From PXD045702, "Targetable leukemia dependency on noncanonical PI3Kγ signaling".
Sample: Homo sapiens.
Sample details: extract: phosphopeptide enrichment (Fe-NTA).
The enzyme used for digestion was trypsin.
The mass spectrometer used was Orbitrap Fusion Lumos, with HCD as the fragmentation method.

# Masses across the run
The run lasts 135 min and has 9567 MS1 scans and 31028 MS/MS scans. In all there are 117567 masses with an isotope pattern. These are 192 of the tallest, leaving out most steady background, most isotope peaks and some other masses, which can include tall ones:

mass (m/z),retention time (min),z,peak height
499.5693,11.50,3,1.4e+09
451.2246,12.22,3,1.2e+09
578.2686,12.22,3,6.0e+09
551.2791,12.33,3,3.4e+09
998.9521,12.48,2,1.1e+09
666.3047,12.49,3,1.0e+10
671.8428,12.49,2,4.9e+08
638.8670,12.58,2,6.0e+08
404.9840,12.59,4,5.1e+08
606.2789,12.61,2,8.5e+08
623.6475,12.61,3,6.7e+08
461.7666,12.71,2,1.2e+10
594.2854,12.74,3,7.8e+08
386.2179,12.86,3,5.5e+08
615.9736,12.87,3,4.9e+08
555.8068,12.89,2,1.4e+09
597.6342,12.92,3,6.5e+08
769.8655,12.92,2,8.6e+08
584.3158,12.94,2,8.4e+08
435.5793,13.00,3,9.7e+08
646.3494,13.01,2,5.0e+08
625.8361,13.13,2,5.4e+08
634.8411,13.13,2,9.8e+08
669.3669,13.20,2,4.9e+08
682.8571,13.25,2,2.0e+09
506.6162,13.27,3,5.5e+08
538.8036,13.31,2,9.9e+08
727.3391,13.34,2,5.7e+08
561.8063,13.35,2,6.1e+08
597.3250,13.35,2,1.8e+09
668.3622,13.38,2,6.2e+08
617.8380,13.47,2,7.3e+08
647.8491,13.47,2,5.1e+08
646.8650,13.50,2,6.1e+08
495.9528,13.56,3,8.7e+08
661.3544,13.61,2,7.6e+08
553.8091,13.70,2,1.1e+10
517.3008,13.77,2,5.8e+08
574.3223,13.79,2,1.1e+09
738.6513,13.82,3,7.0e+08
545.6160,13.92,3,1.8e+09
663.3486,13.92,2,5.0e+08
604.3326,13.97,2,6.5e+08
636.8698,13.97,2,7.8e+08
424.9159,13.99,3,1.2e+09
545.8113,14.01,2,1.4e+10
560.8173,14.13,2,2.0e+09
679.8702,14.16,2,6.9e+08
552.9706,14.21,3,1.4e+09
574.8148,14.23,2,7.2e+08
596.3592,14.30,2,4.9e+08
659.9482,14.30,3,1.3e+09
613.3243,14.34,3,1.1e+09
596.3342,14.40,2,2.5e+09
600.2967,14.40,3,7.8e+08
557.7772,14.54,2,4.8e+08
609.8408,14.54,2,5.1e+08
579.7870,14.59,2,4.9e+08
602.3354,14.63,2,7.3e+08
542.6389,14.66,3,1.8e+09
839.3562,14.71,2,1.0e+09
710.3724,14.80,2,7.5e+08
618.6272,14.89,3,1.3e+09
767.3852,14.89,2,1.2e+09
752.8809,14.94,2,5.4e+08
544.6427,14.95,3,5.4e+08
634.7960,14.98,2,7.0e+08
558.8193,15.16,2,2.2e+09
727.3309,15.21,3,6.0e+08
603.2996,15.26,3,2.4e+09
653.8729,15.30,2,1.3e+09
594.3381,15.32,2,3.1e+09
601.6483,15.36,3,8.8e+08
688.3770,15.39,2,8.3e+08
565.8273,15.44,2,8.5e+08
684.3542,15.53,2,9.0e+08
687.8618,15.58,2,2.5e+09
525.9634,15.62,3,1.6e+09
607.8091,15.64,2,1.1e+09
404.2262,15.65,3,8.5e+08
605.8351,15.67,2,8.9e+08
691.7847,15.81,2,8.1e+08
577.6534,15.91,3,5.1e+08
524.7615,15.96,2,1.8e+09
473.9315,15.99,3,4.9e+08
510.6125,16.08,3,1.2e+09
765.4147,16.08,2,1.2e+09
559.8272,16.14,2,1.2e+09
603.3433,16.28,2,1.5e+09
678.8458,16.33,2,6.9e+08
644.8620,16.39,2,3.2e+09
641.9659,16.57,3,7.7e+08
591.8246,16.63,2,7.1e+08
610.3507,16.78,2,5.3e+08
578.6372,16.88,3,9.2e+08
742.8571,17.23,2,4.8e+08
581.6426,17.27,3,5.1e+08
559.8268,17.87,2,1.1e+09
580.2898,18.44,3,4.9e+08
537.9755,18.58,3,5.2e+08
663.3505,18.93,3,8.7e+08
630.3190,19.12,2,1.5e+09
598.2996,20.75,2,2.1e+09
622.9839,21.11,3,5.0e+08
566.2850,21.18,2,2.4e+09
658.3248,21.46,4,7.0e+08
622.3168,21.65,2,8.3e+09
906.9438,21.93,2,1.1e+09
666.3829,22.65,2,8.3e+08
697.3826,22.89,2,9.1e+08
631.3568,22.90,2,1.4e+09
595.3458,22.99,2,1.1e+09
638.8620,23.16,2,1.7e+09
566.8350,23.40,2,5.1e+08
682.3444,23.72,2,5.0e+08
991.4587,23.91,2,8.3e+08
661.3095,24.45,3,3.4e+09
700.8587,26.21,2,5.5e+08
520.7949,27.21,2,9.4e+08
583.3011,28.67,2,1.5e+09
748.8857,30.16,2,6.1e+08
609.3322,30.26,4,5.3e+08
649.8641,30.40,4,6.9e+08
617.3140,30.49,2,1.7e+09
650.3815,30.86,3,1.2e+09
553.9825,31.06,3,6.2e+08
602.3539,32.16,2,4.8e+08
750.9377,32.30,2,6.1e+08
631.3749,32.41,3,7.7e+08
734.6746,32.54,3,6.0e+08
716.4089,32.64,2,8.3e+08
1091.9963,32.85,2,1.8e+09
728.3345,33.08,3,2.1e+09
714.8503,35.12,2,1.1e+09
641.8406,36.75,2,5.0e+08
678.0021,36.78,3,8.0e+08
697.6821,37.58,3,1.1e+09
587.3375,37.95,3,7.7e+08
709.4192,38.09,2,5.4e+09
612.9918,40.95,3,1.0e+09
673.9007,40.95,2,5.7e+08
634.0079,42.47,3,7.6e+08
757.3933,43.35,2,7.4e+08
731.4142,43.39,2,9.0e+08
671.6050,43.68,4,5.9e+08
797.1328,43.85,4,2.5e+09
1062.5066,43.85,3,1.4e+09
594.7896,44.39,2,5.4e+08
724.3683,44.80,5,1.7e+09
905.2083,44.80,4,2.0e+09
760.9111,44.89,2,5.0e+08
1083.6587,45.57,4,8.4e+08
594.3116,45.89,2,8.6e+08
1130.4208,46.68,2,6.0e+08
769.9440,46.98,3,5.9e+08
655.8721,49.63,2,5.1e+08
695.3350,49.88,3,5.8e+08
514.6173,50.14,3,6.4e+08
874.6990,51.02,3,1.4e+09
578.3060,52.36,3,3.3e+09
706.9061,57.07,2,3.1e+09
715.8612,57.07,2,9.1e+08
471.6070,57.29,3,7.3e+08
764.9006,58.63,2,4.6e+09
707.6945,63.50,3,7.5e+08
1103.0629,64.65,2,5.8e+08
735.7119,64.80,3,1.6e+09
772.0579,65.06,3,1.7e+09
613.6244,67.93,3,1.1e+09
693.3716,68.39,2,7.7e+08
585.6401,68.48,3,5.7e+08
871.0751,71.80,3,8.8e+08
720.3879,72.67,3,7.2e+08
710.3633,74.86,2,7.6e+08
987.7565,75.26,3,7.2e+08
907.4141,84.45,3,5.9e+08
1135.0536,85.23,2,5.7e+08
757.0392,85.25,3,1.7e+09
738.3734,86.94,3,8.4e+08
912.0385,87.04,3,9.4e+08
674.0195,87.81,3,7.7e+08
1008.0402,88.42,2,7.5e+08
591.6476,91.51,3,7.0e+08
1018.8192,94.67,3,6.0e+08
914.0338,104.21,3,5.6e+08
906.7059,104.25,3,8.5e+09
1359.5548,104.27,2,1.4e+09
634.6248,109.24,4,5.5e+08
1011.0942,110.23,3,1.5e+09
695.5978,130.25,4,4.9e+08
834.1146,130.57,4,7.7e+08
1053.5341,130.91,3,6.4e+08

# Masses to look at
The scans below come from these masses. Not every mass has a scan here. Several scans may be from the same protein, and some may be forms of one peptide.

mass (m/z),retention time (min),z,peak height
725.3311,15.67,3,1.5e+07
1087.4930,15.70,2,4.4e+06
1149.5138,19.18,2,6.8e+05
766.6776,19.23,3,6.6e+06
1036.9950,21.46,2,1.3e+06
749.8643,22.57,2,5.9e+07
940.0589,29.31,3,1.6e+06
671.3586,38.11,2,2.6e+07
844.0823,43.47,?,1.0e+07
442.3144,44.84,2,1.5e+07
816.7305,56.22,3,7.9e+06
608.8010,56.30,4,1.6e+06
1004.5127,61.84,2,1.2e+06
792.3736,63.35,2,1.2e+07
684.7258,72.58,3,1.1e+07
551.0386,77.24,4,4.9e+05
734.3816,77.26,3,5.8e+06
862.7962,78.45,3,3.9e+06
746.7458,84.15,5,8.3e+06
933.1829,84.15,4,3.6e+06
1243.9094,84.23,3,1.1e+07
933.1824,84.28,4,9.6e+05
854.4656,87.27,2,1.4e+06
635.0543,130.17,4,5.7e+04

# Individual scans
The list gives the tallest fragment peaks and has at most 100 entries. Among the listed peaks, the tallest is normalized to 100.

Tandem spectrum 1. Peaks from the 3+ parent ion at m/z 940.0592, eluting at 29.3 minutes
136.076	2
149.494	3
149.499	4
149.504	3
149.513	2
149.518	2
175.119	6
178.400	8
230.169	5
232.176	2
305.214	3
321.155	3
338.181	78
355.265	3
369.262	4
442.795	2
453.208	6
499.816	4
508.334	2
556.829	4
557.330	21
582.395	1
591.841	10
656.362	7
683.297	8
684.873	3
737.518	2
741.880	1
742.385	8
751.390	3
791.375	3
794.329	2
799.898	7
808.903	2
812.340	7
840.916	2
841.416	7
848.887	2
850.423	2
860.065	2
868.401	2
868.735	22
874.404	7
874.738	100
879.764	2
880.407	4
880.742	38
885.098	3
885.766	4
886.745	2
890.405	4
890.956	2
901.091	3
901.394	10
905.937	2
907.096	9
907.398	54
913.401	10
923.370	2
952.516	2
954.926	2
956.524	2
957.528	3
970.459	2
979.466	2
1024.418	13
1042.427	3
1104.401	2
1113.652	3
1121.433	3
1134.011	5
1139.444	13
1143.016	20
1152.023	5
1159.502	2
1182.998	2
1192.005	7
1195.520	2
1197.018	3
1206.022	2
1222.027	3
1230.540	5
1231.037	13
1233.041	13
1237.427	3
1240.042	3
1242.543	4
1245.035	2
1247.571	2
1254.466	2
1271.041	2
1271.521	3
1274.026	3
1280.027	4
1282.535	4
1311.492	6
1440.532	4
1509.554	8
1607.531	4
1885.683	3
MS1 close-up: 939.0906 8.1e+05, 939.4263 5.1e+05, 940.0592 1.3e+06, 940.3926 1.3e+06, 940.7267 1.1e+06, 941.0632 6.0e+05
Possible identities: no confident match

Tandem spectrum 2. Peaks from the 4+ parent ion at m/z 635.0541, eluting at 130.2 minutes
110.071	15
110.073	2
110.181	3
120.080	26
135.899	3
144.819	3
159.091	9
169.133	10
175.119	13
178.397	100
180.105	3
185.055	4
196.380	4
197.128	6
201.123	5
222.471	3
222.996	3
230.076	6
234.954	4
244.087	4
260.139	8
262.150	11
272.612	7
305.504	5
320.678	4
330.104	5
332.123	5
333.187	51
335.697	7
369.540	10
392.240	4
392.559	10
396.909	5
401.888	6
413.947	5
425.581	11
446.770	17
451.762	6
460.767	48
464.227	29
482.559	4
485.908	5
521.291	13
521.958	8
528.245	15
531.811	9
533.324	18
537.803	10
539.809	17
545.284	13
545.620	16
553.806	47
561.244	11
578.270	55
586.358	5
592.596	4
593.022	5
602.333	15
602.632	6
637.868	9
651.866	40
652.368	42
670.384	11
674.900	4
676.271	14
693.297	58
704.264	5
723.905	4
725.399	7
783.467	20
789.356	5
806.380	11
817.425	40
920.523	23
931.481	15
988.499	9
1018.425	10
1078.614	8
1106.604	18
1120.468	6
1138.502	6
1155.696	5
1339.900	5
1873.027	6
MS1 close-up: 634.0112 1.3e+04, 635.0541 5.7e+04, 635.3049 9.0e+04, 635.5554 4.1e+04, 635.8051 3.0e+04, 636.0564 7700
Possible identities: {"[+304.2071]-LDHLHWPVFS[+79.9663]DLDNMASR": "99%"}
Source protein: Eukaryotic elongation factor 2 kinase (EEF2K, O00418)
Ions assigned:
693.297 y6
578.270 y5
333.187 y3
460.767 b5²⁺
553.806 b6²⁺
652.368 b3-H2O
817.425 b11-H3PO4²⁺
651.866 b8²⁺
464.227 y4
120.080 imm F
920.523 b5
783.467 b4
533.324 b2
1106.604 b6
602.333 b7²⁺
110.071 imm H
931.481 b13-H3PO4²⁺
676.271 y6-NH3
175.119 y1
561.244 y5-NH3
262.150 y2
670.384 b3
806.380 y7
169.133 internal PV-CO
369.540 b6³⁺
159.091 imm W
988.499 b14-H3PO4²⁺
1078.614 a6
725.399 b9²⁺
335.697 b3²⁺
197.128 internal PV
451.762 b5-H2O²⁺
401.888 b7³⁺
230.076 internal DN
789.356 y7-NH3
392.240 b4²⁺

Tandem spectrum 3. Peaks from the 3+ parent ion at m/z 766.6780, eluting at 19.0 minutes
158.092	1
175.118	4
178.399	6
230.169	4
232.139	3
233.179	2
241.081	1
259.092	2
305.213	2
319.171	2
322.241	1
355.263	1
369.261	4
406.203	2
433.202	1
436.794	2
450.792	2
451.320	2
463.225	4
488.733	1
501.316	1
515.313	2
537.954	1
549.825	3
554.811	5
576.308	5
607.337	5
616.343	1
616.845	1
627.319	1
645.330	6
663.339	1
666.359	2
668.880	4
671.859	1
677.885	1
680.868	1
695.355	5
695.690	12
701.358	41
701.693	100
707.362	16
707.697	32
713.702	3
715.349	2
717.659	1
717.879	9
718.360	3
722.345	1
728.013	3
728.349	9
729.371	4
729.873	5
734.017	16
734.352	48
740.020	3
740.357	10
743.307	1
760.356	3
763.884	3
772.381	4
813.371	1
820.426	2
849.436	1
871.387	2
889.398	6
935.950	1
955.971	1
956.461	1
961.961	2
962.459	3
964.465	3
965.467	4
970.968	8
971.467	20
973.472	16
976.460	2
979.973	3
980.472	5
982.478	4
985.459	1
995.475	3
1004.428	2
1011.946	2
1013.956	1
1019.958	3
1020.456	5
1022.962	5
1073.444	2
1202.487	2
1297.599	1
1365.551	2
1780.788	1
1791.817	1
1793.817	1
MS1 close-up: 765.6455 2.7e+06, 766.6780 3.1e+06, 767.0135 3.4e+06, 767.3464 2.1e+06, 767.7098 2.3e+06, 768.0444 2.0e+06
Possible identities: {"[+304.2071]-K[+304.2071]YES[+79.9663]DEDS[+79.9663]LGSSGR": "90%"}
Source protein: Eukaryotic elongation factor 2 kinase (EEF2K, O00418)
Ions assigned:
734.017 precursor-H3PO4³⁺
889.398 y9-H3PO4
645.330 y7-H3PO4
576.308 y6
607.337 b5-H3PO4²⁺
729.873 b7-H3PO4²⁺+i
463.225 y5
729.371 b7-H3PO4²⁺
175.118 y1
369.261 b1²⁺
549.825 b4-H3PO4²⁺
232.139 y2
760.356 y8-H3PO4
1004.428 y10-H3PO4
515.313 b3²⁺
319.171 y3
305.213 intact tag
450.792 b2²⁺
406.203 y4
671.859 b6-H3PO4²⁺
743.307 y7
158.092 y1-NH3

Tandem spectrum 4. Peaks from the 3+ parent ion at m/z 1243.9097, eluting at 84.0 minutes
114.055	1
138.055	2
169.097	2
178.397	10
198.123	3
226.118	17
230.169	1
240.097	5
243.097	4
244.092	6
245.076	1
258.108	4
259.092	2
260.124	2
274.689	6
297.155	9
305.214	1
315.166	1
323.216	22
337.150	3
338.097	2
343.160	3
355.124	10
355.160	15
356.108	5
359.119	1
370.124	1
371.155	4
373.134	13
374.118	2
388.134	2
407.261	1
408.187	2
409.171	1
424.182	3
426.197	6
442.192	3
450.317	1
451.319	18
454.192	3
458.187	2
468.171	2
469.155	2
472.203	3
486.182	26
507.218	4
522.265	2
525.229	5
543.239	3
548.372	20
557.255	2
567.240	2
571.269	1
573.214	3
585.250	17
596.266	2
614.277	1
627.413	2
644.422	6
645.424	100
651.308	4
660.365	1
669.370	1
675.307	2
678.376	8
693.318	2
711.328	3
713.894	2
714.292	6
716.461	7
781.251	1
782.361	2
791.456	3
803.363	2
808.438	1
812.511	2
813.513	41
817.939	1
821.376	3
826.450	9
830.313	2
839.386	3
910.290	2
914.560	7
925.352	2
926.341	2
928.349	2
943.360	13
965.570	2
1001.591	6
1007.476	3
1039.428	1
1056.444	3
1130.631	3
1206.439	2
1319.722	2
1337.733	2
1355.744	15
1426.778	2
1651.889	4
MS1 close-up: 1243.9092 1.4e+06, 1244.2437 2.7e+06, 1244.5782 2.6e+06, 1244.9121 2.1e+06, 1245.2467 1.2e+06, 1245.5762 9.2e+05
Possible identities: {"[+42.0106]-AEQDVENDLLDYDEEEEPQAPQESTPAPPK[+304.2071]": "99%"}
Source protein: ATP-dependent RNA helicase DDX39A (DDX39A, O00148)
Ions assigned:
645.424 y3
813.513 y5
486.182 b4
323.216 y3²⁺
548.372 y2
451.319 y1
226.118 internal PQ
585.250 b5
1355.744 y10
355.160 internal EPQ
943.360 b8
373.134 internal EQD
355.124 internal EQD-H2O
297.155 internal PQA
826.450 y13²⁺
678.376 y10²⁺
914.560 y6
716.461 y4
244.092 internal QD
426.197 internal EPQA
274.689 y2²⁺
714.292 b6
1001.591 y7
356.108 internal DEE-H2O
240.097 internal EQ-H2O
651.308 internal PQAPQE
1651.889 y13
258.108 internal EQ
243.097 b2
371.155 b3
1056.444 b9
1130.631 y8
343.160 a3
337.150 internal EPQ-H2O
442.192 internal PQES
543.239 internal PQEST
472.203 internal EQDV
198.123 internal PQ-CO
925.352 b8-H2O
468.171 b4-H2O
1426.778 y11
567.240 b5-H2O
522.265 internal PQAPQ
458.187 a4
627.413 y3-H2O
713.894 y11²⁺
557.255 a5
469.155 b4-NH3
926.341 b8-NH3
169.097 internal AP
259.092 internal EE
388.134 internal EEE
374.118 internal DEE
1337.733 y10-H2O
245.076 internal DE
305.214 intact tag
114.055 b1
817.939 y13-NH3²⁺
669.370 y10-H2O²⁺
1039.428 b9-NH3
370.124 internal EEE-H2O
359.119 internal END
407.261 y5²⁺

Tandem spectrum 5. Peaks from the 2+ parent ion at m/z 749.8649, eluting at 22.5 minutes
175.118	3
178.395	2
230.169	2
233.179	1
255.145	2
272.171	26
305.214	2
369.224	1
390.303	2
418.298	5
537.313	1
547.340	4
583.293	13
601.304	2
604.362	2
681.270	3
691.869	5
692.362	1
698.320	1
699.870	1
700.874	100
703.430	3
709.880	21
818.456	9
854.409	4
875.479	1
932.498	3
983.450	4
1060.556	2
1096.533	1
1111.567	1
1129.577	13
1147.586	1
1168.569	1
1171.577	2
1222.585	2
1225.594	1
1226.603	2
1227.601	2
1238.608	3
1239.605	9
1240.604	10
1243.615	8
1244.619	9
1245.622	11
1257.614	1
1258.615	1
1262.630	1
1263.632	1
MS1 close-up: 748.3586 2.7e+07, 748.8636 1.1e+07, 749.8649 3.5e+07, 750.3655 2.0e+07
Possible identities: {"[+304.2071]-LEGVDGGQS[+79.9663]PR": "99%"}
Source protein: Eukaryotic elongation factor 2 kinase (EEF2K, O00418)
Ions assigned:
700.874 precursor-H3PO4²⁺
272.171 y2
583.293 y6-H3PO4
1129.577 b9-H3PO4
818.456 b5
418.298 b1
854.409 y9-H3PO4
983.450 y10-H3PO4
547.340 b2
175.118 y1
703.430 b4
932.498 b7
681.270 y6
1060.556 b8
390.303 a1
255.145 y2-NH3
305.214 intact tag
604.362 b3
875.479 b6
698.320 y7-H3PO4

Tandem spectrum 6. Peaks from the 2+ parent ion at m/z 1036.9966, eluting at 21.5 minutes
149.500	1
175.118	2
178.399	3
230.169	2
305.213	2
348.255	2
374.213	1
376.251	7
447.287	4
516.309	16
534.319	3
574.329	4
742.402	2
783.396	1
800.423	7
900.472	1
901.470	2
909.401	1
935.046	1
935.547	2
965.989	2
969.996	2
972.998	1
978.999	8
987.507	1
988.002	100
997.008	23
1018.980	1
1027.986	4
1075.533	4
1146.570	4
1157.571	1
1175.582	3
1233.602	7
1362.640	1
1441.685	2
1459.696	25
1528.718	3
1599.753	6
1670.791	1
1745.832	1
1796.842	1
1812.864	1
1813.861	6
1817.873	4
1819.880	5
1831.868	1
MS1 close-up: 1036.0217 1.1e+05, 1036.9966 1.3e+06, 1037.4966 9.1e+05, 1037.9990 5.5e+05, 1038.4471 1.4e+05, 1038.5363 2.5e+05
Possible identities: {"[+304.2071]-AAS[+79.9663]PESASSTPESLQAR": "99%"}
Source protein: Centromere protein T (CENPT, Q96BT3)
Ions assigned:
988.002 precursor-H3PO4²⁺
1459.696 y14
516.309 b3-H3PO4
1233.602 y12
800.423 y7
376.251 b1
1599.753 y16-H3PO4
447.287 b2
574.329 y5
1075.533 y10
1027.986 precursor-H2O²⁺
1146.570 y11
1528.718 y15-H3PO4
1175.582 b10-H3PO4
305.213 intact tag
1441.685 y14-H2O
348.255 a1
175.118 y1
901.470 y8
742.402 b5-H3PO4
900.472 b7-H3PO4
987.507 b8-H3PO4
374.213 y3
909.401 b6-H2O
783.396 y7-NH3
1362.640 y13

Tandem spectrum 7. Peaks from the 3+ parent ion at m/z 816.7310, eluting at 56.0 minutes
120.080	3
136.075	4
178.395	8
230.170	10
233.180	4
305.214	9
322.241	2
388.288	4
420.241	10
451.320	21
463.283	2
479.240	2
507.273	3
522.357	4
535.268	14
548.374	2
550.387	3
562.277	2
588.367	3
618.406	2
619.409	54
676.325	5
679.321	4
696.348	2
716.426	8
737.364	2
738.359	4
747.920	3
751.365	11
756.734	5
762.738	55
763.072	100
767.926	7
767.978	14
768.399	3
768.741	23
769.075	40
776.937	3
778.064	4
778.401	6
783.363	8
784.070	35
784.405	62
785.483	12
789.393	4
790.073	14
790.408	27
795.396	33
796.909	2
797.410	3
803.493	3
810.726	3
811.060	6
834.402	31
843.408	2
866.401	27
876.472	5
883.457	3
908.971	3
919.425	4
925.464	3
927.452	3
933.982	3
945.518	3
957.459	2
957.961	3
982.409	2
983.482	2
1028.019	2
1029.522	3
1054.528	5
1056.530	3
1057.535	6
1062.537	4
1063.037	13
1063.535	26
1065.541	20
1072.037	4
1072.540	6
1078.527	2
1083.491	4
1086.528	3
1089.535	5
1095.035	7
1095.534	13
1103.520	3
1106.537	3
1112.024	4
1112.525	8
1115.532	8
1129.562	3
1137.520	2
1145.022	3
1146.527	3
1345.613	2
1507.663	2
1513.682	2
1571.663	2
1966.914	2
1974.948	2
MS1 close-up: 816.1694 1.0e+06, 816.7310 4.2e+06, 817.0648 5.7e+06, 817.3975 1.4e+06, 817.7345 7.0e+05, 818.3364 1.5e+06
Possible identities: {"[+304.2071]-DDGSSM[+15.9949]SFYVRPS[+79.9663]PAK[+304.2071]": "95%"}
Source protein: Telomeric repeat-binding factor 2-interacting protein 1 (TERF2IP, Q9NYB0)
Ions assigned:
784.405 precursor-H3PO4³⁺+i
619.409 y3
784.070 precursor-H3PO4³⁺
795.396 precursor-CH4SO³⁺
866.401 b13-H3PO4²⁺
451.320 y1
535.268 b2
785.483 y5-H3PO4
420.241 b1
305.214 intact tag
783.363 b11²⁺
811.060 precursor-NH3³⁺
136.075 imm Y
1083.491 b8-CH4SO
679.321 b4
522.357 y2
507.273 a2
810.726 precursor-H2O³⁺
120.080 imm F
957.961 y14²⁺+i
768.399 y10²⁺
883.457 y5
925.464 y14-CH4SO²⁺
1345.613 b10-CH4SO
957.459 y14²⁺
982.409 b7-H2O

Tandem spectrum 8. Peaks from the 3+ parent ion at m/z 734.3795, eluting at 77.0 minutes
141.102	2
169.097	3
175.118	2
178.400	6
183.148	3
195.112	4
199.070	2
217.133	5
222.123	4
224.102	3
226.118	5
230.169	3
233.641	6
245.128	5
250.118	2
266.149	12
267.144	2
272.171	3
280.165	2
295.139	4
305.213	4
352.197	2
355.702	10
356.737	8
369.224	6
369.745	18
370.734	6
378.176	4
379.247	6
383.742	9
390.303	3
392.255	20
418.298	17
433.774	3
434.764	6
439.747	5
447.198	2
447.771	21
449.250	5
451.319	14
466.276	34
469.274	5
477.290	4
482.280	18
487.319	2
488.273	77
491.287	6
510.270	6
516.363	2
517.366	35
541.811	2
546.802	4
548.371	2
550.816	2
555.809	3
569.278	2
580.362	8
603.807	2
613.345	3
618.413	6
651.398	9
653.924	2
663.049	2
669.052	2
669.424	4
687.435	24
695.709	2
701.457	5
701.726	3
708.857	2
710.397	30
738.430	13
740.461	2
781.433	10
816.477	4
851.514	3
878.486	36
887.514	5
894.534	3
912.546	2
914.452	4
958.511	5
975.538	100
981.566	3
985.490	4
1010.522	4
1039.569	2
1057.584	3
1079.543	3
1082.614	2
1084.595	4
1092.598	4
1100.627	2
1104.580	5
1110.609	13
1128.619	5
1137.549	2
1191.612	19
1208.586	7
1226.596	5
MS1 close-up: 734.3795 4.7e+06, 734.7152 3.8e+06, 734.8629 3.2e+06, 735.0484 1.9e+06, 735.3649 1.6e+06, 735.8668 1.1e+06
Possible identities: {"[+304.2071]-LVTS[+79.9663]PQSEPPAPFPPPR": "99%"}
Source protein: Inactive tyrosine-protein kinase PEAK1 (PEAK1, Q9H792)
Ions assigned:
975.538 y9
488.273 y9²⁺
878.486 y8
517.366 b2
466.276 y4
710.397 y6
687.435 b4-H3PO4
1191.612 y11
418.298 b1
266.149 internal PPA
781.433 y7
355.702 y6²⁺
1208.586 b8-H2O
510.270 internal PPAPF
233.641 y4²⁺
369.224 y3
618.413 b3
1104.580 y10
449.250 y4-NH3
1128.619 b8-H3PO4
439.747 y8²⁺
1226.596 b8
217.133 internal PF-CO
958.511 y9-NH3
226.118 internal PQ
245.128 internal PF
1010.522 b6
195.112 internal PP
305.213 intact tag
390.303 a1
613.345 y5
169.097 internal PA
701.726 precursor-H3PO4³⁺
1079.543 b7-H2O
272.171 y2
175.118 y1
912.546 b6-H3PO4
141.102 internal PA-CO
352.197 y3-NH3

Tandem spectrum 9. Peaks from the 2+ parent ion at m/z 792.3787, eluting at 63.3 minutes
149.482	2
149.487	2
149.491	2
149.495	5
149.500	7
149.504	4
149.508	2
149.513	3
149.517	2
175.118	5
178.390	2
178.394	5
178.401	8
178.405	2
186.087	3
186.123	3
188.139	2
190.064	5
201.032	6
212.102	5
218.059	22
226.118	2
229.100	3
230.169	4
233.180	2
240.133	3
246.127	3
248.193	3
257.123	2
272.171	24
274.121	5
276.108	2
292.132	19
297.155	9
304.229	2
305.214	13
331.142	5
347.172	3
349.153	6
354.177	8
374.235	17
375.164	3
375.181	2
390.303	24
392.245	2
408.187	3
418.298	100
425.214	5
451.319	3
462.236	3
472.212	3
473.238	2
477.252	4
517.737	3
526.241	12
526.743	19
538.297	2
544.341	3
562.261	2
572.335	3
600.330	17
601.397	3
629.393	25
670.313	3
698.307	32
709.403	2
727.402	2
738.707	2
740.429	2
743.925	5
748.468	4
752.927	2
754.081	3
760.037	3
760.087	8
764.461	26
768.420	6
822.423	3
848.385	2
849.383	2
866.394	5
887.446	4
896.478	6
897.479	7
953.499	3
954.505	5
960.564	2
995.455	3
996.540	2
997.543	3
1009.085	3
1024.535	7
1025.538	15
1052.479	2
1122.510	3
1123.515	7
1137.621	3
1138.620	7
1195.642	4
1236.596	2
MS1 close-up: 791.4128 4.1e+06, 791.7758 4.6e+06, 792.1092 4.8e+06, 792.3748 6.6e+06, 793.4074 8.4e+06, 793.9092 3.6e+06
Possible identities: {"[+304.2071]-S[+79.9663]PEPAQGALGC[+57.0215]L": "99%"}
Source protein: H2.0-like homeobox protein (HLX, Q14774)
Ions assigned:
698.307 b3
292.132 y2
600.330 b3-H3PO4
305.214 intact tag
1024.535 b8-H3PO4
897.479 b6-H3PO4+i
896.478 b6-H3PO4
768.420 b5-H3PO4
349.153 y3
331.142 y3-H2O
274.121 y2-H2O
866.394 b5
462.236 y4
1122.510 b8
472.212 b1
1137.621 b9-H3PO4
670.313 a3
953.499 b7-H3PO4
848.385 b5-H2O

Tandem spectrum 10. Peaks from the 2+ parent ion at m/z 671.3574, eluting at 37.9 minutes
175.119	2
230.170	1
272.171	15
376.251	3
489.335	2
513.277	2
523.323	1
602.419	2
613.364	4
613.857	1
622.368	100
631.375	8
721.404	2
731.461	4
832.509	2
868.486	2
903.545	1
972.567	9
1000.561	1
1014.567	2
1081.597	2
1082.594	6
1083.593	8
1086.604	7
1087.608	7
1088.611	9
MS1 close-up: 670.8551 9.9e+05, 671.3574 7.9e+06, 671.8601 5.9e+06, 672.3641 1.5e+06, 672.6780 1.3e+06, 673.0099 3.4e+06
Possible identities: {"[+304.2071]-ALLETAS[+79.9663]PR": "99%"}
Source protein: Centromere protein T (CENPT, Q96BT3)
Ions assigned:
622.368 precursor-H3PO4²⁺
272.171 y2
972.567 b7-H3PO4
731.461 b4
376.251 b1
602.419 b3
489.335 b2
513.277 y5-H3PO4
175.119 y1
832.509 b5
868.486 y8-H3PO4
903.545 b6

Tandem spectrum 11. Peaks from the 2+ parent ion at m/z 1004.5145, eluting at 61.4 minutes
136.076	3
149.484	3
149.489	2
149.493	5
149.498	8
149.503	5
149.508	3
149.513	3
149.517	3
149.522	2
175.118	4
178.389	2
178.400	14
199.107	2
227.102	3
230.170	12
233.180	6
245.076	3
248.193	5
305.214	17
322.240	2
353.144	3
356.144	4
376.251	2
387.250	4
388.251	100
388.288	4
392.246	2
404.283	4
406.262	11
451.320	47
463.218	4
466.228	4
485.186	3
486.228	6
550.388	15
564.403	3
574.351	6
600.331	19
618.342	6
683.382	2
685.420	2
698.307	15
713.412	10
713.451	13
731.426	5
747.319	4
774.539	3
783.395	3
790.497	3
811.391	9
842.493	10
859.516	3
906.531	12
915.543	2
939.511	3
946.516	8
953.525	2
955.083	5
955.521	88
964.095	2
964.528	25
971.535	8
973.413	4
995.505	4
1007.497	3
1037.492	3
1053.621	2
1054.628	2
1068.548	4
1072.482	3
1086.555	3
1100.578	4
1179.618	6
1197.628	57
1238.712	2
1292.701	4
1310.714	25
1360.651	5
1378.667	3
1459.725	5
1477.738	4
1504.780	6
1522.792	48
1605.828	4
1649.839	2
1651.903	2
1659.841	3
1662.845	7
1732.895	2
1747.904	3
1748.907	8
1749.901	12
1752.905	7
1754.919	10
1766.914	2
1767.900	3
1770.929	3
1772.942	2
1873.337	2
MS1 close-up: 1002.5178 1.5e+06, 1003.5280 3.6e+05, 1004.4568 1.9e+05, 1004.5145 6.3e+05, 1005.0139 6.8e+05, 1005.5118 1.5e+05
Possible identities: {"[+304.2071]-T[+79.9663]PDLPEEEYVK[+304.2071]": "99%"}
Source protein: Telomeric repeat-binding factor 2-interacting protein 1 (TERF2IP, Q9NYB0)
Ions assigned:
955.521 precursor-H3PO4²⁺
1197.628 y7
1522.792 y10
451.320 y1
1310.714 y8
600.331 b3-H3PO4
305.214 intact tag
550.388 y2
698.307 b3
713.451 y3
842.493 y4
713.412 b4-H3PO4
811.391 b4
971.535 y5
1504.780 y10-H2O
486.228 b1
1179.618 y7-H2O
1360.651 b9-H3PO4
1459.725 b10-H3PO4
1100.578 y6
1292.701 y8-H2O
1068.548 b7-H3PO4
356.144 internal PEE
747.319 internal PEEEYV
995.505 precursor-H2O²⁺
1037.492 b6
783.395 a4
227.102 internal PE
485.186 internal PEEE
939.511 b6-H3PO4
136.076 imm Y
953.525 y5-H2O
199.107 internal PE-CO

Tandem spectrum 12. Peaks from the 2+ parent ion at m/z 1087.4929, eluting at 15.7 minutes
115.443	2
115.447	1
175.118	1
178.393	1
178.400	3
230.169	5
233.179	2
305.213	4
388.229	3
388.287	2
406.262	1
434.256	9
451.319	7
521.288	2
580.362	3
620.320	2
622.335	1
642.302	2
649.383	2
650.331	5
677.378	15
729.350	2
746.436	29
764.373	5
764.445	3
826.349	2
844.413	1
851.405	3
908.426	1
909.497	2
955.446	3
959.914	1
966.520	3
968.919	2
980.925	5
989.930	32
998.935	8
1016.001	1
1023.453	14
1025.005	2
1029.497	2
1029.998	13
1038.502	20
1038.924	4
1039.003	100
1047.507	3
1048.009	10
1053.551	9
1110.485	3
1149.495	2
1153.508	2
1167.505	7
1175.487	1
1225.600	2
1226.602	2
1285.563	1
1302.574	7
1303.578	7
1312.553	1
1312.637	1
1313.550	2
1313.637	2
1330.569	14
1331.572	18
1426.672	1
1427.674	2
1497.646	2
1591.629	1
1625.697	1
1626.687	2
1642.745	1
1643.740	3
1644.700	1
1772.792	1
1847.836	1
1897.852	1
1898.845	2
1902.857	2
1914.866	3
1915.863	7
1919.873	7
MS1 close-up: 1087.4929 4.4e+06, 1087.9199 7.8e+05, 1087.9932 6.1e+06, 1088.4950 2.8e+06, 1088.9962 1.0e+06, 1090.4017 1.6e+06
Possible identities: {"[+304.2071]-ESENSGDSGYPS[+79.9663]EK[+304.2071]": "99%"}
Source protein: Eukaryotic elongation factor 2 kinase (EEF2K, O00418)
Ions assigned:
746.436 y4-H3PO4
1038.502 precursor-H3PO4²⁺
1331.572 b10+i
1330.569 b10
1023.453 b7
1053.551 y7-H3PO4
434.256 b1
1167.505 b9
451.319 y1
1303.578 a10+i
1302.574 a10
650.331 b3
764.373 b4
305.213 intact tag
580.362 y2
851.405 b5
966.520 y6-H3PO4
1110.485 b8
1626.687 b13-H3PO4+i
729.350 y3-H2O
1226.602 y9-H3PO4+i
909.497 y5-H3PO4
1225.600 y9-H3PO4
649.383 y3-H3PO4
521.288 b2
1427.674 y11-H3PO4+i
1149.495 b9-H2O
1313.550 b10-NH3
1625.697 b13-H3PO4
1642.745 y13-H3PO4
844.413 y4
908.426 b6
1426.672 y11-H3PO4
406.262 a1
1312.553 b10-H2O
1312.637 y10-H3PO4
622.335 a3

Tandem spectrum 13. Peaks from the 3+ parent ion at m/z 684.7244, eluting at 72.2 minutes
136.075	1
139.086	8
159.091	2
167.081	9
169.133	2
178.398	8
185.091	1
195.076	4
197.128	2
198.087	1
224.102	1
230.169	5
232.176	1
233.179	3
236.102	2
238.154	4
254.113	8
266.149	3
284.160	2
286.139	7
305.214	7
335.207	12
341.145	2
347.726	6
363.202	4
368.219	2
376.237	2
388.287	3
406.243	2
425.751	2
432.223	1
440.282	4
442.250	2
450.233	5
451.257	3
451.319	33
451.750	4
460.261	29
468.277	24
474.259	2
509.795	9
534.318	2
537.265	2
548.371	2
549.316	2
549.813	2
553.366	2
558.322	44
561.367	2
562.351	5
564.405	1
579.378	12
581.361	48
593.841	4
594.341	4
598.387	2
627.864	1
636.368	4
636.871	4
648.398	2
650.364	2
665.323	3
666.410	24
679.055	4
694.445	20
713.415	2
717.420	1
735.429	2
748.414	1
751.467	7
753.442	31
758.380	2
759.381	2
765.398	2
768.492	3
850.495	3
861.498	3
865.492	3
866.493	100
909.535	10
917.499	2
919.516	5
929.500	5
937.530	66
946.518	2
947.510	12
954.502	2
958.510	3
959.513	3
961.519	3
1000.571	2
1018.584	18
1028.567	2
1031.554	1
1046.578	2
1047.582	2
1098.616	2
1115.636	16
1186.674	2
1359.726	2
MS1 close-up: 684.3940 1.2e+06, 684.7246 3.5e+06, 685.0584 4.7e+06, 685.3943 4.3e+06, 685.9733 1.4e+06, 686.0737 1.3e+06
Possible identities: {"[+304.2071]-YLLGDAPVS[-18.0106]PSSQK[+304.2071]": "90%"}
Source protein: Telomeric repeat-binding factor 2-interacting protein 1 (TERF2IP, Q9NYB0)
Ions assigned:
866.493 b5
937.530 b6
581.361 b2
558.322 y8²⁺
451.319 y1
753.442 y4
460.261 y6²⁺
666.410 y3
468.277 b1
694.445 b3
1018.584 y7
1115.636 y8
579.378 y2
909.535 a6
509.795 y7²⁺
167.081 internal S[-18.0106]P
254.113 internal S[-18.0106]PS
139.086 internal S[-18.0106]P-CO
751.467 b4
286.139 internal LGD
305.214 intact tag
919.516 y6
562.351 y2-NH3
450.233 internal PVS[-18.0106]PS
363.202 internal PVS[-18.0106]P
594.341 y9²⁺+i
440.282 a1
593.841 y9²⁺
679.055 precursor-NH3³⁺
451.750 y6-NH3²⁺
850.495 y5
266.149 internal PVS[-18.0106]
451.257 y6-H2O²⁺
537.265 internal PVS[-18.0106]PSS
425.751 y5²⁺
549.813 y8-NH3²⁺
368.219 y4-H2O²⁺
553.366 a2
735.429 y4-H2O
561.367 y2-H2O
648.398 y3-H2O
197.128 internal PV
549.316 y8-H2O²⁺
236.102 internal S[-18.0106]PS-H2O
341.145 internal GDAP
1186.674 y9
169.133 internal PV-CO
1000.571 y7-H2O
1098.616 y8-NH3
185.091 internal PS
136.075 imm Y

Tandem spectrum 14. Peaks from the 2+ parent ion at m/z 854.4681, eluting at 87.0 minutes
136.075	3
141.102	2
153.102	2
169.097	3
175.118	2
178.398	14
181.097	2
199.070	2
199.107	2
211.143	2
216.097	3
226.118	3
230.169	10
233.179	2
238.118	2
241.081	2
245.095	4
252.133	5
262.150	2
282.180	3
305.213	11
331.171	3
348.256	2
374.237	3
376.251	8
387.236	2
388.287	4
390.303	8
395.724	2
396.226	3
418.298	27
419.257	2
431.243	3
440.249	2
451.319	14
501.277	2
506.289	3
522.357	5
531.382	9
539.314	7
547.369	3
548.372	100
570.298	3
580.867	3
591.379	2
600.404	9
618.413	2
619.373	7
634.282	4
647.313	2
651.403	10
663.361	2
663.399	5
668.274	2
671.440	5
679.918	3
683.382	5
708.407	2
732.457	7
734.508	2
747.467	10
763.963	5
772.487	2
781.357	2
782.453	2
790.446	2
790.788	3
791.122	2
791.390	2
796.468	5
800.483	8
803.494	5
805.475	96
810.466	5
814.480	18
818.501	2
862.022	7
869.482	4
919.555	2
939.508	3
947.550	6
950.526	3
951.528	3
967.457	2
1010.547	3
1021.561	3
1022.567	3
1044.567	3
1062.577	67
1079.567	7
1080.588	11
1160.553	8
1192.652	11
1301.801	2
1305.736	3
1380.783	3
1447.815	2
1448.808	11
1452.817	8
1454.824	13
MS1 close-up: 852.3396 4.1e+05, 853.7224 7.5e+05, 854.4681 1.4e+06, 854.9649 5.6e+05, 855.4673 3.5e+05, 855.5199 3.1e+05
Possible identities: {"[+304.2071]-ILS[+79.9663]AEFDPK[+304.2071]": "99%"}
Source protein: H2.0-like homeobox protein (HLX, Q14774)
Ions assigned:
548.372 y2
805.475 precursor-H3PO4²⁺
1062.577 b7-H3PO4
418.298 b1
451.319 y1
305.213 intact tag
1192.652 y8-H3PO4
600.404 b3-H3PO4
531.382 b2
390.303 a1
1160.553 b7
800.483 b5-H3PO4
1079.567 y7-H3PO4
947.550 b6-H3PO4
810.466 y4
663.399 y3
671.440 b4-H3PO4
1010.547 y6
939.508 y5

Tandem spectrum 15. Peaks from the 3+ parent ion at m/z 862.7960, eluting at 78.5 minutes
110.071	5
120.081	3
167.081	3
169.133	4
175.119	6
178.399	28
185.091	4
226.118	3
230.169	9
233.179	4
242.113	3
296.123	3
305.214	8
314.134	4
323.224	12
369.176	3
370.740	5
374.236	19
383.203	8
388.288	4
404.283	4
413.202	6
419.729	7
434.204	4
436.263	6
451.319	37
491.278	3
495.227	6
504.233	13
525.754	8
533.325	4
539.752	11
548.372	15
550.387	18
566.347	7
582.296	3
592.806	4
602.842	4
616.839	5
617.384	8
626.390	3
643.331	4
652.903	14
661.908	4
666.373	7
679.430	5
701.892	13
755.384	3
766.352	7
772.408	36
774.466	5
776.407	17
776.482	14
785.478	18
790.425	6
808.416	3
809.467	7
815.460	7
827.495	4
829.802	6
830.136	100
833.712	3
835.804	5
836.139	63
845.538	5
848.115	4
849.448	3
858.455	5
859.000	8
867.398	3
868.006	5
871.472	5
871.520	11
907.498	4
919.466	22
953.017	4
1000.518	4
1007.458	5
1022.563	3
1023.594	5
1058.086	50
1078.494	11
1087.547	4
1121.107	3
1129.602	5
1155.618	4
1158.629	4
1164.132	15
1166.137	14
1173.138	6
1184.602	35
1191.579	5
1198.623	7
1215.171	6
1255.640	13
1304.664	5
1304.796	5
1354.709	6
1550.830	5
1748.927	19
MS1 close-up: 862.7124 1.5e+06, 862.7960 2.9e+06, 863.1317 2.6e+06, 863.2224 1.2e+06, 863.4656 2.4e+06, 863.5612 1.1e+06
Possible identities: {"[+304.2071]-S[+79.9663]PLRPTPVVAPSEVPAGFPQR": "99%"}
Source protein: H2.0-like homeobox protein (HLX, Q14774)
Ions assigned:
830.136 precursor-H3PO4³⁺
1058.086 y20²⁺
772.408 y7
1184.602 y11
1748.927 y17
652.903 b10-H3PO4²⁺
701.892 b10²⁺
1255.640 y12
383.203 y3-NH3
859.000 b14-H3PO4²⁺
305.214 intact tag
617.384 b9-H3PO4²⁺
666.373 b9²⁺
419.729 b4²⁺
809.467 b13-H3PO4²⁺
413.202 internal PSEV
1354.709 y13
175.119 y1
871.472 y8
1304.796 b10-H3PO4
616.839 b8²⁺
370.740 b4-H3PO4²⁺
858.455 b13²⁺
1550.830 y15
953.017 y18²⁺
314.134 internal PSE
592.806 y11²⁺
1087.547 y10
1000.518 y9
226.118 internal PAG
120.081 imm F
849.448 b13-H2O²⁺
296.123 internal PSE-H2O
755.384 y7-NH3

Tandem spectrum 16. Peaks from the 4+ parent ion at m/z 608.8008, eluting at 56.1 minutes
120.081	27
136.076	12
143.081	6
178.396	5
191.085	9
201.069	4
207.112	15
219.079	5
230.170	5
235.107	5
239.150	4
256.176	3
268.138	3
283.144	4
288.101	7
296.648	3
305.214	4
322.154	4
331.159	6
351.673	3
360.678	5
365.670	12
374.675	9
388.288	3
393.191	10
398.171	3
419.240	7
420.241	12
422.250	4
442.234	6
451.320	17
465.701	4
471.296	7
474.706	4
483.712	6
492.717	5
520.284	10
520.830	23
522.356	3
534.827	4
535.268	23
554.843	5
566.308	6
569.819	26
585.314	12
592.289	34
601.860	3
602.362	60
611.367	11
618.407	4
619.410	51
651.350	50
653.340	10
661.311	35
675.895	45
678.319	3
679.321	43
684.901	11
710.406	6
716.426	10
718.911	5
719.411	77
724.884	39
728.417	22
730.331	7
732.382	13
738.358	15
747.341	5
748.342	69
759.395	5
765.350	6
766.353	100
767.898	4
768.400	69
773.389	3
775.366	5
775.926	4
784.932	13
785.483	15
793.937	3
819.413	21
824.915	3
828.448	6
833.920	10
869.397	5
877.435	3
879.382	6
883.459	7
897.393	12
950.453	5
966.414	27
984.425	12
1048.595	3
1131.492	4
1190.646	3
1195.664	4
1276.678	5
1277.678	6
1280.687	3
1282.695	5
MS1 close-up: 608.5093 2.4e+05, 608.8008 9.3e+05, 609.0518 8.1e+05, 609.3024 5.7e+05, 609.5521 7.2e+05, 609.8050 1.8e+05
Against scan 7, this peptide measures about 16.00 Da lighter. Recurring here: scan 7's b1, b2, b4, y1, y2, y3, y5 and y10²⁺. Moved by the same mass, divided by the ion's charge: scan 7's b11²⁺ to 775.366.
Possible identities: {"[+304.2071]-DDGSSMSFYVRPS[+79.9663]PAK[+304.2071]": "99%"}
Source protein: Telomeric repeat-binding factor 2-interacting protein 1 (TERF2IP, Q9NYB0)
Ions assigned:
766.353 b5
719.411 y10-H3PO4²⁺
768.400 y10²⁺
748.342 b5-H2O
602.362 y8-H3PO4²⁺
619.410 y3
651.350 y8²⁺
675.895 y9-H3PO4²⁺
679.321 b4
724.884 y9²⁺
661.311 b4-H2O
592.289 b3
966.414 b7-H2O
120.081 imm F
569.819 y7²⁺
520.830 y7-H3PO4²⁺
535.268 b2
451.320 y1
207.112 internal SF-CO
785.483 y5-H3PO4
738.358 a5
784.932 y11-H3PO4²⁺
420.241 b1
897.393 b6
136.076 imm Y
984.425 b7
520.284 y6²⁺
833.920 y11²⁺
191.085 internal SM-CO
471.296 y6-H3PO4²⁺
883.459 y5
419.240 internal YVR
442.234 y5²⁺
879.382 b6-H2O
828.448 y12-H3PO4²⁺
566.308 internal FYVR
759.395 y10-H2O²⁺
219.079 internal SM
869.397 a6
775.366 b11²⁺
235.107 internal SF
305.214 intact tag
201.069 internal SM-H2O
1131.492 b8
256.176 internal VR
877.435 y12²⁺
522.356 y2
824.915 y11-H2O²⁺
398.171 internal SFY

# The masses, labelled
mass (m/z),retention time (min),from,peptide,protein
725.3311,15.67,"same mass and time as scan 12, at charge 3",[+304.2071]-ESENSGDSGYPS[+79.9663]EK[+304.2071],EEF2K
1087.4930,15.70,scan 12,[+304.2071]-ESENSGDSGYPS[+79.9663]EK[+304.2071],EEF2K
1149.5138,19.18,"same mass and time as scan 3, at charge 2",[+304.2071]-K[+304.2071]YES[+79.9663]DEDS[+79.9663]LGSSGR,EEF2K
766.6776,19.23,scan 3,[+304.2071]-K[+304.2071]YES[+79.9663]DEDS[+79.9663]LGSSGR,EEF2K
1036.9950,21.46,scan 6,[+304.2071]-AAS[+79.9663]PESASSTPESLQAR,CENPT
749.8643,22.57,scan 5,[+304.2071]-LEGVDGGQS[+79.9663]PR,EEF2K
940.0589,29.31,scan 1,not assigned,-
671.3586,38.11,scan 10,[+304.2071]-ALLETAS[+79.9663]PR,CENPT
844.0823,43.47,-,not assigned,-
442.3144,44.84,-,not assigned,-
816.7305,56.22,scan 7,[+304.2071]-DDGSSM[+15.9949]SFYVRPS[+79.9663]PAK[+304.2071],TERF2IP
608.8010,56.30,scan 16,[+304.2071]-DDGSSMSFYVRPS[+79.9663]PAK[+304.2071],TERF2IP
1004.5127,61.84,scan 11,[+304.2071]-T[+79.9663]PDLPEEEYVK[+304.2071],TERF2IP
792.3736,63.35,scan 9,[+304.2071]-S[+79.9663]PEPAQGALGC[+57.0215]L,HLX
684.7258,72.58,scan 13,[+304.2071]-YLLGDAPVS[-18.0106]PSSQK[+304.2071],TERF2IP
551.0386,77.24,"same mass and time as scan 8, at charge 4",[+304.2071]-LVTS[+79.9663]PQSEPPAPFPPPR,PEAK1
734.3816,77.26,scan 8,[+304.2071]-LVTS[+79.9663]PQSEPPAPFPPPR,PEAK1
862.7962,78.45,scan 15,[+304.2071]-S[+79.9663]PLRPTPVVAPSEVPAGFPQR,HLX
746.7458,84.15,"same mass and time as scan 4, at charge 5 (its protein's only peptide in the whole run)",[+42.0106]-AEQDVENDLLDYDEEEEPQAPQESTPAPPK[+304.2071],DDX39A (rests on one peptide)
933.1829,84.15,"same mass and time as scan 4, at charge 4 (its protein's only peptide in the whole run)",[+42.0106]-AEQDVENDLLDYDEEEEPQAPQESTPAPPK[+304.2071],DDX39A (rests on one peptide)
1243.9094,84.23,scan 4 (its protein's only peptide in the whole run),[+42.0106]-AEQDVENDLLDYDEEEEPQAPQESTPAPPK[+304.2071],DDX39A (rests on one peptide)
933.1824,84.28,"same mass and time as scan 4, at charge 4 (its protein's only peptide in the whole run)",[+42.0106]-AEQDVENDLLDYDEEEEPQAPQESTPAPPK[+304.2071],DDX39A (rests on one peptide)
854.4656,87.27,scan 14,[+304.2071]-ILS[+79.9663]AEFDPK[+304.2071],HLX
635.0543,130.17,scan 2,[+304.2071]-LDHLHWPVFS[+79.9663]DLDNMASR,EEF2K

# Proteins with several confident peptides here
- Scans 2, 3, 5 and 12: 4 peptides of Eukaryotic elongation factor 2 kinase (EEF2K, O00418). These scans cover residues 10-20, 407-424, 434-447 and 467-480 of its 725 residues.
- Scans 6 and 10: 2 peptides of Centromere protein T (CENPT, Q96BT3). These scans cover residues 41-49 and 395-411 of its 561 residues.
- Scans 7, 11, 13 and 16: 3 peptides of Telomeric repeat-binding factor 2-interacting protein 1 (TERF2IP, Q9NYB0). These scans cover residues 24-39, 195-208 and 230-240 of its 399 residues.
- Scans 9, 14 and 15: 3 peptides of H2.0-like homeobox protein (HLX, Q14774). These scans cover residues 91-111, 181-189 and 477-488 of its 488 residues.